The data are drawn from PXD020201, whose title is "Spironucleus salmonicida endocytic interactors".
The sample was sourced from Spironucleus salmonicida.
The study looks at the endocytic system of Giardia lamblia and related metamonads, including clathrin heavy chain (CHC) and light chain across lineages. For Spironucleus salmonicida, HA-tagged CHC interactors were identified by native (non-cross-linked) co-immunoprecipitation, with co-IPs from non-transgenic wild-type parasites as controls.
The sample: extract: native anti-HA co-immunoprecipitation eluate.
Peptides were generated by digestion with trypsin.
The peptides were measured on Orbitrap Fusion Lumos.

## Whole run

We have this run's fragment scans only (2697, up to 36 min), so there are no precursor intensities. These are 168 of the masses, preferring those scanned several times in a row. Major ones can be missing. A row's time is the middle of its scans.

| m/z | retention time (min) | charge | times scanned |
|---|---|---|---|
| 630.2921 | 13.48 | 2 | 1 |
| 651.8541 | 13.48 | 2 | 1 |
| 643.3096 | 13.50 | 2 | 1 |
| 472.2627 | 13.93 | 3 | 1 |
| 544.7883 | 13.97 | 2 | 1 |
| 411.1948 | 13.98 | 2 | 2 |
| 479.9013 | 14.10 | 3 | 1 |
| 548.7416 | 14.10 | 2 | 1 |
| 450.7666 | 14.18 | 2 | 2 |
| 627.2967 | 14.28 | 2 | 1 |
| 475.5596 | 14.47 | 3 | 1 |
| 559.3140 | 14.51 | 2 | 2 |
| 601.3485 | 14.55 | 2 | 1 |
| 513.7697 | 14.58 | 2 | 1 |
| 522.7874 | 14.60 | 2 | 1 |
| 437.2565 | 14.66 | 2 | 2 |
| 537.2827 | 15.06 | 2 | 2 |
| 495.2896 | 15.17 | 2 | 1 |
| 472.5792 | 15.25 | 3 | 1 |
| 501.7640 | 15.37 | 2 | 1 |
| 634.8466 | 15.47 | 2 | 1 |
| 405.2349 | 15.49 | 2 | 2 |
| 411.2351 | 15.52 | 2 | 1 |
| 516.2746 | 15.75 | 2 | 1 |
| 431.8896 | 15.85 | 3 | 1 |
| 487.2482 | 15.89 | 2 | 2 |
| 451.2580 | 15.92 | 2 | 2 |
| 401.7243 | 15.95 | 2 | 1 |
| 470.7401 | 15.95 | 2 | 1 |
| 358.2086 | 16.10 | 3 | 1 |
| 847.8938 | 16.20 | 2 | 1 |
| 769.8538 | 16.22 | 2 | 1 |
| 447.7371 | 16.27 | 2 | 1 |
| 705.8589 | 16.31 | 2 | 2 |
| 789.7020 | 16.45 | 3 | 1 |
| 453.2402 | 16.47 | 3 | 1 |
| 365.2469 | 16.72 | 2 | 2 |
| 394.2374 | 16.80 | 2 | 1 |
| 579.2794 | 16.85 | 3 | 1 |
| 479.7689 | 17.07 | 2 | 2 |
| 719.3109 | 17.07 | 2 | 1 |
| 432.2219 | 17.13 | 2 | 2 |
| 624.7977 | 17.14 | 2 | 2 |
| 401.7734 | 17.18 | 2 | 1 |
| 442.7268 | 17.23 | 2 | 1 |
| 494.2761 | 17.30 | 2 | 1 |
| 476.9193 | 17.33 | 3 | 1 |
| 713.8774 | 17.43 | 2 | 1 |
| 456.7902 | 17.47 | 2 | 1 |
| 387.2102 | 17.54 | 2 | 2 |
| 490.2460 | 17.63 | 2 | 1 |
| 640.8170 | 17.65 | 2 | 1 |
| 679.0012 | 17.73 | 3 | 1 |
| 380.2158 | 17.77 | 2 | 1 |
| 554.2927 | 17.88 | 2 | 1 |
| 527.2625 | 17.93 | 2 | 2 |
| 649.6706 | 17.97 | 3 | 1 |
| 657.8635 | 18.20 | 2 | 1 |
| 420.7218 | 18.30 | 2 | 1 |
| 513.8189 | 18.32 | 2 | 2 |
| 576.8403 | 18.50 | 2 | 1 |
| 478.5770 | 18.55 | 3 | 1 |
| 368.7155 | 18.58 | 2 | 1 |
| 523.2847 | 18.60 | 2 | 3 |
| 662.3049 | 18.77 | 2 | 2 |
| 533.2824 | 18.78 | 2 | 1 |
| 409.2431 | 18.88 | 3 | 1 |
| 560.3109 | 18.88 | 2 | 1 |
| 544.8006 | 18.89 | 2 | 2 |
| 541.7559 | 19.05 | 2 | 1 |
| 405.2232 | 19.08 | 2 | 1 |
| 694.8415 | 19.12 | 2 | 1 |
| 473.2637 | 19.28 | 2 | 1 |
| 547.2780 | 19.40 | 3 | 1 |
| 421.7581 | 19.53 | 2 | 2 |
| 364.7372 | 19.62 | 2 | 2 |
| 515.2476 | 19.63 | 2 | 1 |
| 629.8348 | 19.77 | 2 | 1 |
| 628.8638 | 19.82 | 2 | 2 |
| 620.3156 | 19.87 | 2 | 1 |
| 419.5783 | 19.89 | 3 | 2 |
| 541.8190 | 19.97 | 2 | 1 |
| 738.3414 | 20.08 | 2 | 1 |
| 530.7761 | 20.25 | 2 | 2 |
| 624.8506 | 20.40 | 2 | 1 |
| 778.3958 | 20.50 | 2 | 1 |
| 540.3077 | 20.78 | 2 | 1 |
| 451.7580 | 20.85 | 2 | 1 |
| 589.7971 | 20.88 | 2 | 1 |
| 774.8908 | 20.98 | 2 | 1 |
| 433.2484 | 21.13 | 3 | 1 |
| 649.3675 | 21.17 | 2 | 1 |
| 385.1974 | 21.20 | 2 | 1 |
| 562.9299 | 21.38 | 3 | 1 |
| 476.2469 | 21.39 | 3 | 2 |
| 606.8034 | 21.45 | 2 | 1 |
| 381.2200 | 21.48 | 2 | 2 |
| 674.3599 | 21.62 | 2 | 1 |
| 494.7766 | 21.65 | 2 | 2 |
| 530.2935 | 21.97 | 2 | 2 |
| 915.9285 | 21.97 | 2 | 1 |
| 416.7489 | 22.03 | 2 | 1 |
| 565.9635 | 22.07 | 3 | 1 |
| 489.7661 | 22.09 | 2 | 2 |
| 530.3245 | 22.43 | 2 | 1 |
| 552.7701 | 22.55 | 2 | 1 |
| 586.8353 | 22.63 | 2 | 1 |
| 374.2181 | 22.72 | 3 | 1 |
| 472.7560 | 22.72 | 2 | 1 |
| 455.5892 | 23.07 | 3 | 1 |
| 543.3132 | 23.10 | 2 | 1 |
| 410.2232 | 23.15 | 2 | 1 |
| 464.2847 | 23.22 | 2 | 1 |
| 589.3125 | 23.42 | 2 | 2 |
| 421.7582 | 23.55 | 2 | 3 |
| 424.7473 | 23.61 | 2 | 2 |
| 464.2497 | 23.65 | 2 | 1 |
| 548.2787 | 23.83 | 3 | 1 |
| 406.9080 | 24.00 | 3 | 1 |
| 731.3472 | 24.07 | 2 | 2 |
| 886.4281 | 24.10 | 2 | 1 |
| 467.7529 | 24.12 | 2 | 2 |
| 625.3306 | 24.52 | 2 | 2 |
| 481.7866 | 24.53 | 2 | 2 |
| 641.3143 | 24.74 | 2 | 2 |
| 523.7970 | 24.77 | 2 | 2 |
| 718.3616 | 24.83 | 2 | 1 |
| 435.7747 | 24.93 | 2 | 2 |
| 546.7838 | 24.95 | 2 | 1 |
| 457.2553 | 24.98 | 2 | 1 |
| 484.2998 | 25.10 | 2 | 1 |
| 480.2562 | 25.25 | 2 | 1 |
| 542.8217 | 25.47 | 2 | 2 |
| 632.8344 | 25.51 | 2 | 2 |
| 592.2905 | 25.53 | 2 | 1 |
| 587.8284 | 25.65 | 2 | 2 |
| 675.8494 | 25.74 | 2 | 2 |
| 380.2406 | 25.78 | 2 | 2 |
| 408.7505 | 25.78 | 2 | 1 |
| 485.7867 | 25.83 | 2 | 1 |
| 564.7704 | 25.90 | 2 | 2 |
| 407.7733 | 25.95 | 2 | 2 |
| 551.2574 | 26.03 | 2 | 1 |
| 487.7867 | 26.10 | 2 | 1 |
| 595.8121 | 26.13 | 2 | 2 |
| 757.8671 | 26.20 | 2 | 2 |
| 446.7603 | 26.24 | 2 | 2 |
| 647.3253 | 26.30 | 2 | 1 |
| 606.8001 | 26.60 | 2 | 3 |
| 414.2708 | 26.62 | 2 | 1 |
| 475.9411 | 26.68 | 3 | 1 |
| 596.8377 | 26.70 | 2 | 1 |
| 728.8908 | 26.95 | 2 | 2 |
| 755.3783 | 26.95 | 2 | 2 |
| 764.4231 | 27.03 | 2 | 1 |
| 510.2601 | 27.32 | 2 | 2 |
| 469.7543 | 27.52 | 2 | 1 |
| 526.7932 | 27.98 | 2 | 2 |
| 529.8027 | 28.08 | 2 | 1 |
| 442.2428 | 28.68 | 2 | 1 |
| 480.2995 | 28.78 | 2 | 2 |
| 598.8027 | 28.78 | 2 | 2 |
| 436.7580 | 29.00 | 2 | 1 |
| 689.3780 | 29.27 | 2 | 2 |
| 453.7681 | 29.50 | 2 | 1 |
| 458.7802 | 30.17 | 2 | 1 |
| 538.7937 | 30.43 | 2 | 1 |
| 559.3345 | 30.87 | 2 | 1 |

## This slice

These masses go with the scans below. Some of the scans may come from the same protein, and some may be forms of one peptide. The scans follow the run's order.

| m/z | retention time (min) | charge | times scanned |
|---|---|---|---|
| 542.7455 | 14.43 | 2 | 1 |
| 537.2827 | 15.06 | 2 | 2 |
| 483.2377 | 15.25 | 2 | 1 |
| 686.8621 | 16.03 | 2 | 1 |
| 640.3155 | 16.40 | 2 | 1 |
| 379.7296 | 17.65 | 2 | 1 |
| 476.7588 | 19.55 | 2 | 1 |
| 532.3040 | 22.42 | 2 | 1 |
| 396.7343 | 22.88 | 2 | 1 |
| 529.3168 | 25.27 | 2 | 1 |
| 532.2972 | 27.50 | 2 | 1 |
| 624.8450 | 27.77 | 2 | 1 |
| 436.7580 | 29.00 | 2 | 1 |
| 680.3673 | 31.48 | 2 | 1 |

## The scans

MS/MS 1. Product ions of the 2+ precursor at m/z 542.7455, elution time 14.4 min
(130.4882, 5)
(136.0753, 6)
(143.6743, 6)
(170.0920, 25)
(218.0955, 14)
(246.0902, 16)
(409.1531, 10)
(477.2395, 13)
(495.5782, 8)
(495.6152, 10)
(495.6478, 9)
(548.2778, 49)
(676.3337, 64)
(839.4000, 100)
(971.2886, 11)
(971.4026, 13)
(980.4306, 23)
Peak identities:
477.2395,y4+
548.2778,y5+ +A
676.3337,y6+ +Q
839.4000,y7+ +Y
246.0902,b2+ +NM
409.1531,b3+ +Y
218.0955,a2+
136.0753,immonium Y
Rank 1: NMYQASQSR 99%

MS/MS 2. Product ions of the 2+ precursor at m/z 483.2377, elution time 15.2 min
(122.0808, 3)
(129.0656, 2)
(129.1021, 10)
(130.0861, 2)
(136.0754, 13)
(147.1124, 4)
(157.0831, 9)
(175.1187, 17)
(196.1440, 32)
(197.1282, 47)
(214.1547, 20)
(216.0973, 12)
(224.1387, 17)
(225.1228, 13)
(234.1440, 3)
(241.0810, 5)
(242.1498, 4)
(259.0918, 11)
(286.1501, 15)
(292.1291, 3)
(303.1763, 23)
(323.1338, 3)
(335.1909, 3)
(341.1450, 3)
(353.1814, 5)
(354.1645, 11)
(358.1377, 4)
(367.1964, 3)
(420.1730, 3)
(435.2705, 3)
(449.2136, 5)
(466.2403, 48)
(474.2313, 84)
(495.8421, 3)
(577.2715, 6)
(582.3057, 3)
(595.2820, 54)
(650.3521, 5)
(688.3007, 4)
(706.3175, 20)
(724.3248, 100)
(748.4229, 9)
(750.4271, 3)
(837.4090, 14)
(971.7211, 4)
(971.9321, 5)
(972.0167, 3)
Peak identities:
175.1187,y1+ +R
303.1763,y2+ +Q
466.2403,y3+ +Y
595.2820,y4+ +E
724.3248,y5+ +E
837.4090,y6+ +L
242.1498,b2+ +QL
286.1501,y2-NH3+
449.2136,y3-NH3+
577.2715,y4-H2O+
706.3175,y5-H2O+
224.1387,b2-H2O+
225.1228,b2-NH3+
353.1814,b3-H2O+
354.1645,b3-NH3+
214.1547,a2+
474.2313,parent-H2O++
241.0810,int. EE-H2O
259.0918,int. EE
292.1291,int. YQ
136.0754,immonium Y
Rank 1: QLEEYQR 99%

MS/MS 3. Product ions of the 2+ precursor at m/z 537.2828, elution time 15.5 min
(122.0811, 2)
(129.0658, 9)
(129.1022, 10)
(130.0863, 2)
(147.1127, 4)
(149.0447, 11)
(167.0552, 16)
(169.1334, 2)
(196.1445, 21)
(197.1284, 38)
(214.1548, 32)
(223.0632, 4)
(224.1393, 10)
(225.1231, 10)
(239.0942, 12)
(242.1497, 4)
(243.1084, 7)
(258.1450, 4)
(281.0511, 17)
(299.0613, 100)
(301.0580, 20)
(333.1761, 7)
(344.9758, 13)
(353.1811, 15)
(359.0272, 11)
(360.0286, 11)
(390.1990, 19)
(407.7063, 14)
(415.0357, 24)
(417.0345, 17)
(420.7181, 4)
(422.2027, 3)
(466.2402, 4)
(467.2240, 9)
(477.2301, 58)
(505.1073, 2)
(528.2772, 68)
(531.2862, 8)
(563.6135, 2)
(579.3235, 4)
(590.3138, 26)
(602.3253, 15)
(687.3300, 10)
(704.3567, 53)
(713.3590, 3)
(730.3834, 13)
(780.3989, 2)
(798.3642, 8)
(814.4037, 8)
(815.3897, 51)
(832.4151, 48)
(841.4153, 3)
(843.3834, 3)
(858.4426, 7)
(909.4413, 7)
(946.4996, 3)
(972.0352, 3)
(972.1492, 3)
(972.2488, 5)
Peak identities:
147.1127,y1+ +K
333.1761,y3+ +GE
390.1990,y4+ +G
477.2301,y5+ +S
590.3138,y6+ +L
704.3567,y7+ +N
832.4151,y8+ +Q
242.1497,b2+ +QI
129.1022,y1-H2O+
130.0863,y1-NH3+
258.1450,y2-H2O+
687.3300,y7-NH3+
814.4037,y8-H2O+
815.3897,y8-NH3+
407.7063,y8-H2O++
224.1393,b2-H2O+
225.1231,b2-NH3+
353.1811,b3-NH3+
466.2402,b4-H2O+
467.2240,b4-NH3+
579.3235,b5-H2O+
780.3989,b8-H2O+
909.4413,b9-H2O+
214.1548,a2+
528.2772,parent-H2O++
243.1084,int. QN
Rank 1: QIQNLSGGEK 99%

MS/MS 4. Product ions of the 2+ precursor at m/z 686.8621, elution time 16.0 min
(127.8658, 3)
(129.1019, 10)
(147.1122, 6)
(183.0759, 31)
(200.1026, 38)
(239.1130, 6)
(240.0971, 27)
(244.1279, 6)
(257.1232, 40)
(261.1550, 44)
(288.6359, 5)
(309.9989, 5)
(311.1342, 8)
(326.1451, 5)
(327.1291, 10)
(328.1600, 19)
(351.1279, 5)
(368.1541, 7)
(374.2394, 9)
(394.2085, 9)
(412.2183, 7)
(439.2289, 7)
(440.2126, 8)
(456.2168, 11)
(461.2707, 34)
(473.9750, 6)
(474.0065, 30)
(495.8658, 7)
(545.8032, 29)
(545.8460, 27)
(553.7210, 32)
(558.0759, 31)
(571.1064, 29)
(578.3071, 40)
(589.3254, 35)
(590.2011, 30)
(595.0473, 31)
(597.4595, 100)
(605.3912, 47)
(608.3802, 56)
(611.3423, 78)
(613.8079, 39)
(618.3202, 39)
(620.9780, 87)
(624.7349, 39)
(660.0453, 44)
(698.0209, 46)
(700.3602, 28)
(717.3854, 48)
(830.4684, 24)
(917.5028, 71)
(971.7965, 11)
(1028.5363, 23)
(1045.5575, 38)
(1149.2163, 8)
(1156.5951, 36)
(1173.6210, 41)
Peak identities:
147.1122,y1+ +K
261.1550,y2+ +N
374.2394,y3+ +I
461.2707,y4+ +S
589.3254,y5+ +Q
717.3854,y6+ +Q
830.4684,y7+ +I
917.5028,y8+ +S
1045.5575,y9+ +Q
1173.6210,y10+ +Q
200.1026,b2+ +AQ
328.1600,b3+ +Q
456.2168,b4+ +Q
129.1019,y1-H2O+
244.1279,y2-NH3+
700.3602,y6-NH3+
1028.5363,y9-NH3+
1156.5951,y10-NH3+
578.3071,y10-H2O++
183.0759,b2-NH3+
311.1342,b3-NH3+
Rank 1: AQQQSIQQSINK 99%

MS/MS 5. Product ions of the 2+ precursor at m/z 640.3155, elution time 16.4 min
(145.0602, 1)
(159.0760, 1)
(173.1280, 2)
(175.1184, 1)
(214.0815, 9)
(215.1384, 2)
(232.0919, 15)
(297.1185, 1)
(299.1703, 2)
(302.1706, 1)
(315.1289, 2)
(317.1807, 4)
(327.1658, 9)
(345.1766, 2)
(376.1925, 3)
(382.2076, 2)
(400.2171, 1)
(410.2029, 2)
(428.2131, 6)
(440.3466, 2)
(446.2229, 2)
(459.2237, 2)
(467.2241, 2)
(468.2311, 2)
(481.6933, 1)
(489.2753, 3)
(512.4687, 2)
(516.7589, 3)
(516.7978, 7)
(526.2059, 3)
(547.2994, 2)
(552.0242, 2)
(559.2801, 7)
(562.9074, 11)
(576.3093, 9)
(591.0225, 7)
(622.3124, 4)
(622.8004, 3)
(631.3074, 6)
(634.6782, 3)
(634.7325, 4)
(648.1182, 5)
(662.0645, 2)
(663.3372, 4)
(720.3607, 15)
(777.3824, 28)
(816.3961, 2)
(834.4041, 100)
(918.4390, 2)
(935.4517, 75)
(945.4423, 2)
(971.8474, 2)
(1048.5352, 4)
Peak identities:
175.1184,y1+ +R
376.1925,y3+ +NS
489.2753,y4+ +L
576.3093,y5+ +S
663.3372,y6+ +S
720.3607,y7+ +G
777.3824,y8+ +G
834.4041,y9+ +G
935.4517,y10+ +T
468.2311,y10++
1048.5352,y11+ +L
145.0602,b2+ +SG
232.0919,b3+ +S
345.1766,b4+ +L
446.2229,b5+ +T
559.2801,y5-NH3+
816.3961,y9-H2O+
459.2237,y10-H2O++
214.0815,b3-H2O+
327.1658,b4-H2O+
428.2131,b5-H2O+
317.1807,a4+
631.3074,parent-H2O++
159.0760,int. TG
215.1384,int. LT
302.1706,int. SLT
Rank 1: SGSLTGGGSSLNSR 99%

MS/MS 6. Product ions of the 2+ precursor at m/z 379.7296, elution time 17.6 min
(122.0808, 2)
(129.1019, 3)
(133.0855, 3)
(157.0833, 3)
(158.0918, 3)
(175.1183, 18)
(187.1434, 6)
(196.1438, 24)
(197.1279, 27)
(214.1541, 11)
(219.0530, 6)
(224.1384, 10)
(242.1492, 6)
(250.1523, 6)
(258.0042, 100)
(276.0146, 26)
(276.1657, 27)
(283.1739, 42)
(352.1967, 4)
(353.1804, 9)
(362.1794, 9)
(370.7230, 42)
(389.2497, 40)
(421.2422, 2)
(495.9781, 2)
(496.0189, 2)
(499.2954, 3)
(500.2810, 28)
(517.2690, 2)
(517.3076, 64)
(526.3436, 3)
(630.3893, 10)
Peak identities:
175.1183,y1+ +R
276.1657,y2+ +T
389.2497,y3+ +L
517.3076,y4+ +Q
630.3893,y5+ +I
242.1492,b3+ +GAI
158.0918,y1-NH3+
499.2954,y4-H2O+
500.2810,y4-NH3+
250.1523,y4-H2O++
224.1384,b3-H2O+
352.1967,b4-H2O+
353.1804,b4-NH3+
214.1541,a3+
370.7230,parent-H2O++
Rank 1: GAIQLTR 55%

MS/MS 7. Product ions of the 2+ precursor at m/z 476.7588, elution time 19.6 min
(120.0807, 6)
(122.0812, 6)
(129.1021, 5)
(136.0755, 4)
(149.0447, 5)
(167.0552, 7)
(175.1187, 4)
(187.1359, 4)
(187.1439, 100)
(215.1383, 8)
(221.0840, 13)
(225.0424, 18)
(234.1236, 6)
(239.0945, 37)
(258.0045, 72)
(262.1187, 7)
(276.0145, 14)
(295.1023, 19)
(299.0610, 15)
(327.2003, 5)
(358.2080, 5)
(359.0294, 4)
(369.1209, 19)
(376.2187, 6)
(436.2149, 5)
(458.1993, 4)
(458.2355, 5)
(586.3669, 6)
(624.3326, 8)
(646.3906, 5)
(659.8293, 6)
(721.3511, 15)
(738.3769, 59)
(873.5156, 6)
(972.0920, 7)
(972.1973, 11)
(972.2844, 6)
Peak identities:
376.2187,y3+ +QTK
624.3326,y5+ +FT
738.3769,y6+ +N
215.1383,b2+ +TI
129.1021,y1-H2O+
358.2080,y3-H2O+
721.3511,y6-NH3+
458.2355,b4-H2O+
187.1439,a2+
120.0807,immonium F
Rank 1: TINFTQTK 60%

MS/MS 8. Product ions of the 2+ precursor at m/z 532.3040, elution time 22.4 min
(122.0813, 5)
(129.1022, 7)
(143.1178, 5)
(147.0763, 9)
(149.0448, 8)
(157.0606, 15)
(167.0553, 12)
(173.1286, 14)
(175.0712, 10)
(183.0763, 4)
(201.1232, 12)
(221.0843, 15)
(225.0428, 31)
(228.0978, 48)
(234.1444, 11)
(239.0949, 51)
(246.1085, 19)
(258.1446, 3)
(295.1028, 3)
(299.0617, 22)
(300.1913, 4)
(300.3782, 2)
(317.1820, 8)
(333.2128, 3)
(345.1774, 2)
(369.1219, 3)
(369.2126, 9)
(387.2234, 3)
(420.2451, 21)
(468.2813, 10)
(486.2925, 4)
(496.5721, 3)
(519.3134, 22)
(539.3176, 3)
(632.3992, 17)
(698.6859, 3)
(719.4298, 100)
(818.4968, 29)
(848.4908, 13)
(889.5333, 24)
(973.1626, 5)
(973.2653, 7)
Peak identities:
234.1444,y2+ +SK
333.2128,y3+ +V
420.2451,y4+ +S
519.3134,y5+ +V
632.3992,y6+ +L
719.4298,y7+ +S
818.4968,y8+ +V
889.5333,y9+ +A
175.0712,b2+ +SS
246.1085,b3+ +A
345.1774,b4+ +V
129.1022,y1-H2O+
157.0606,b2-H2O+
228.0978,b3-H2O+
147.0763,a2+
317.1820,a4+
173.1286,int. SL-CO
201.1232,int. SL
258.1446,int. SAV
300.1913,int. VSL
387.2234,int. SLVS
Rank 1: SSAVSLVSVSK 99%

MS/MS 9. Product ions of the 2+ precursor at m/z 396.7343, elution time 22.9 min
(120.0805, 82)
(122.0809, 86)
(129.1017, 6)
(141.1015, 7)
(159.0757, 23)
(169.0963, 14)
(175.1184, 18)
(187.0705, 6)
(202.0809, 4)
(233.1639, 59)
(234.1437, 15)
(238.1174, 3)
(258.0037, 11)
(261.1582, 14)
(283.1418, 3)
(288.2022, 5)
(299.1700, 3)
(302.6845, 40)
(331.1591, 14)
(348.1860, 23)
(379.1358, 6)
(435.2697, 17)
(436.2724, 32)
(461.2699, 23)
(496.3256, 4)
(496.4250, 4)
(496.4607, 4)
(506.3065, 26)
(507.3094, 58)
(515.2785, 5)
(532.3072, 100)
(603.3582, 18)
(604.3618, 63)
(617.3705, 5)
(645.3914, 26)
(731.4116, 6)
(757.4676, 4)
Peak identities:
234.1437,y2+ +SK
348.1860,y3+ +N
461.2699,y4+ +L
532.3072,y5+ +A
645.3914,y6+ +L
261.1582,b2+ +FL
129.1017,y1-H2O+
331.1591,y3-NH3+
515.2785,y5-NH3+
233.1639,a2+
202.0809,int. NS
299.1700,int. ALN
120.0805,immonium F
Rank 1: FLALNSK 90%

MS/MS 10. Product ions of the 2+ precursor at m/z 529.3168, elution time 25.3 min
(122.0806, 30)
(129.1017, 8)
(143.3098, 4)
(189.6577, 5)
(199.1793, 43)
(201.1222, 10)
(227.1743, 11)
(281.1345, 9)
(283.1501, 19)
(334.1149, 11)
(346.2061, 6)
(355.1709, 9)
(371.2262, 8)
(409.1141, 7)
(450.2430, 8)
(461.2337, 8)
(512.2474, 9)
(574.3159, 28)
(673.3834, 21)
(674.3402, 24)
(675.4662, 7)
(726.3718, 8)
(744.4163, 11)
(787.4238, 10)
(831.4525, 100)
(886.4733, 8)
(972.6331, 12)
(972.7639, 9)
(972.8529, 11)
Peak identities:
346.2061,y3+ +AQK
461.2337,y4+ +D
574.3159,y5+ +L
673.3834,y6+ +V
744.4163,y7+ +A
831.4525,y8+ +S
227.1743,b2+ +LL
129.1017,y1-H2O+
199.1793,a2+
201.1222,int. LS
371.2262,int. LSAV
Rank 1: LLSAVLDAQK 99%

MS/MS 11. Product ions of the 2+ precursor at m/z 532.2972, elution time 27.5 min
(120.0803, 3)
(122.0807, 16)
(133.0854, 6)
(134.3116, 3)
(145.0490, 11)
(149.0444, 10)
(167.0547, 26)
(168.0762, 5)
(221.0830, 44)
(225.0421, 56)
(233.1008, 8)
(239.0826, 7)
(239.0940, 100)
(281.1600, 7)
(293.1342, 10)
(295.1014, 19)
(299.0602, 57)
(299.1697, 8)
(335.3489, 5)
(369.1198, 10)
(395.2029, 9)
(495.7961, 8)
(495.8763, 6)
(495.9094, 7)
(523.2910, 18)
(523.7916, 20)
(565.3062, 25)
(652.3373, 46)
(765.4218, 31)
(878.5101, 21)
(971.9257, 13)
Peak identities:
395.2029,y3+ +YGR
565.3062,y5+ +GI
652.3373,y6+ +S
765.4218,y7+ +L
878.5101,y8+ +L
299.1697,b3+ +QGL
168.0762,b2-H2O+
281.1600,b3-H2O+
523.2910,parent-H2O++
523.7916,parent-H2O++ isotope
Rank 1: QGLLSGIYGR 99%

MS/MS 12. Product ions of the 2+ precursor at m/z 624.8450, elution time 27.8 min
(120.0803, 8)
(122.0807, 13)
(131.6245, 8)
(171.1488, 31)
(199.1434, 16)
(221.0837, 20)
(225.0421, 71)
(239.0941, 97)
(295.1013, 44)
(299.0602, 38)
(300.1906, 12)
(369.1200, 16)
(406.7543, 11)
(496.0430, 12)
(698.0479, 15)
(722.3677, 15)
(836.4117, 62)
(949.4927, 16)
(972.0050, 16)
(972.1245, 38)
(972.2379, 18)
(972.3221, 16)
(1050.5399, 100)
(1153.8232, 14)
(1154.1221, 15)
Peak identities:
722.3677,y6+
836.4117,y7+ +N
949.4927,y8+ +L
1050.5399,y9+ +T
199.1434,b2+ +VV
300.1906,b3+ +T
171.1488,a2+
120.0803,immonium F
Rank 1: VVTLNGELFEK 90%

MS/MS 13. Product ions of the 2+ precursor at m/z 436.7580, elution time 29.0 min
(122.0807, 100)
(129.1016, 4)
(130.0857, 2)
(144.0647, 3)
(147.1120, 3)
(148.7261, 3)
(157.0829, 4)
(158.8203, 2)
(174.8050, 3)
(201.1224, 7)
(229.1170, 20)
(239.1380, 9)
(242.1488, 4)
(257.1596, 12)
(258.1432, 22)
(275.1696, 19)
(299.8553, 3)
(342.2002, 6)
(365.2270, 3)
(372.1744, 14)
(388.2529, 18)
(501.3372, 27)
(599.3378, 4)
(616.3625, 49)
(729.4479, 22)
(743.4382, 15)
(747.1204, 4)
Peak identities:
147.1120,y1+ +K
275.1696,y2+ +Q
388.2529,y3+ +I
501.3372,y4+ +L
616.3625,y5+ +D
729.4479,y6+ +L
365.2270,y6++
144.0647,b1+ +[Acetyl]-T
372.1744,b3+ +LD
129.1016,y1-H2O+
130.0857,y1-NH3+
257.1596,y2-H2O+
258.1432,y2-NH3+
599.3378,y5-NH3+
239.1380,b2-H2O+
201.1224,int. LD-CO
229.1170,int. LD
242.1488,int. IQ
342.2002,int. LDL
Rank 1: [Acetyl]-TLDLIQK 90% / [Acetyl]-TIDILQK 5%

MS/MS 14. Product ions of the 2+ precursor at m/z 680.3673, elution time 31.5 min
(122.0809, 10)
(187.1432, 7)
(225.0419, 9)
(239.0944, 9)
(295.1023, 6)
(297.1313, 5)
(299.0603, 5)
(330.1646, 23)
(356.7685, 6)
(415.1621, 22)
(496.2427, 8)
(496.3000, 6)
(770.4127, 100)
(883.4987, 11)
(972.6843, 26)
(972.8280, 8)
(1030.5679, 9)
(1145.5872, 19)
Peak identities:
770.4127,y6+
883.4987,y7+ +L
1030.5679,y8+ +F
1145.5872,y9+ +D
330.1646,b3+ +TLD
187.1432,a2+
Rank 1: TLDFLPLEQQR 90%

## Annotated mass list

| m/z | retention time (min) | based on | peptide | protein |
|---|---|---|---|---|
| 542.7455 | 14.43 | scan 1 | NMYQASQSR | Structural maintenance of chromosomes protein (V6LU68) |
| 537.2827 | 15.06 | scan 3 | QIQNLSGGEK | Structural maintenance of chromosomes protein (V6LU68) |
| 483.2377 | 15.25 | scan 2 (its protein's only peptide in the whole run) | QLEEYQR | Uncharacterized protein (A0A9P8RYD1) (rests on one peptide) |
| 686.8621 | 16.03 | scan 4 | AQQQSIQQSINK | Structural maintenance of chromosomes protein (V6LU68) |
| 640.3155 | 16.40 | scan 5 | SGSLTGGGSSLNSR | Structural maintenance of chromosomes protein (V6LU68) |
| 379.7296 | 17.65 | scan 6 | GAIQLTR (uncertain) | - |
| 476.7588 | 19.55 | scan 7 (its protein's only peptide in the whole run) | TINFTQTK (uncertain) | Mismatch repair protein (V6M382), if the peptide is right (rests on one peptide) |
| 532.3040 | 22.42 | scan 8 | SSAVSLVSVSK | Elongation factor 2 (V6LC42) |
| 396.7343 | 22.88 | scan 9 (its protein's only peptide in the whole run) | FLALNSK | Uncharacterized protein (V6LRZ6) (rests on one peptide) |
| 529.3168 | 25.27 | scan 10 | LLSAVLDAQK | Structural maintenance of chromosomes protein (V6LU68) |
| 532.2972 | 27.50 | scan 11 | QGLLSGIYGR | Structural maintenance of chromosomes protein (V6LU68) |
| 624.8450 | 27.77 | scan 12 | VVTLNGELFEK | Structural maintenance of chromosomes protein (V6LU68) |
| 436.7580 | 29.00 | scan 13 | [Acetyl]-TLDLIQK | Elongation factor 2 (V6LC42) |
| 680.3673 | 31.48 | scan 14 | TLDFLPLEQQR | Elongation factor 2 (V6LC42) |

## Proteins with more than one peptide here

- Scans 1, 3, 4, 5, 10, 11 and 12: 7 peptides of Structural maintenance of chromosomes protein (SS50377_12751, V6LU68). These scans cover residues 291-299, 464-475, 572-591, 717-741 and 1273-1282 of its 1370 residues.
- Scans 8, 13 and 14: 3 peptides of Elongation factor 2 (SS50377_18382, V6LC42). These scans cover residues 2-8, 53-63 and 69-79 of its 925 residues.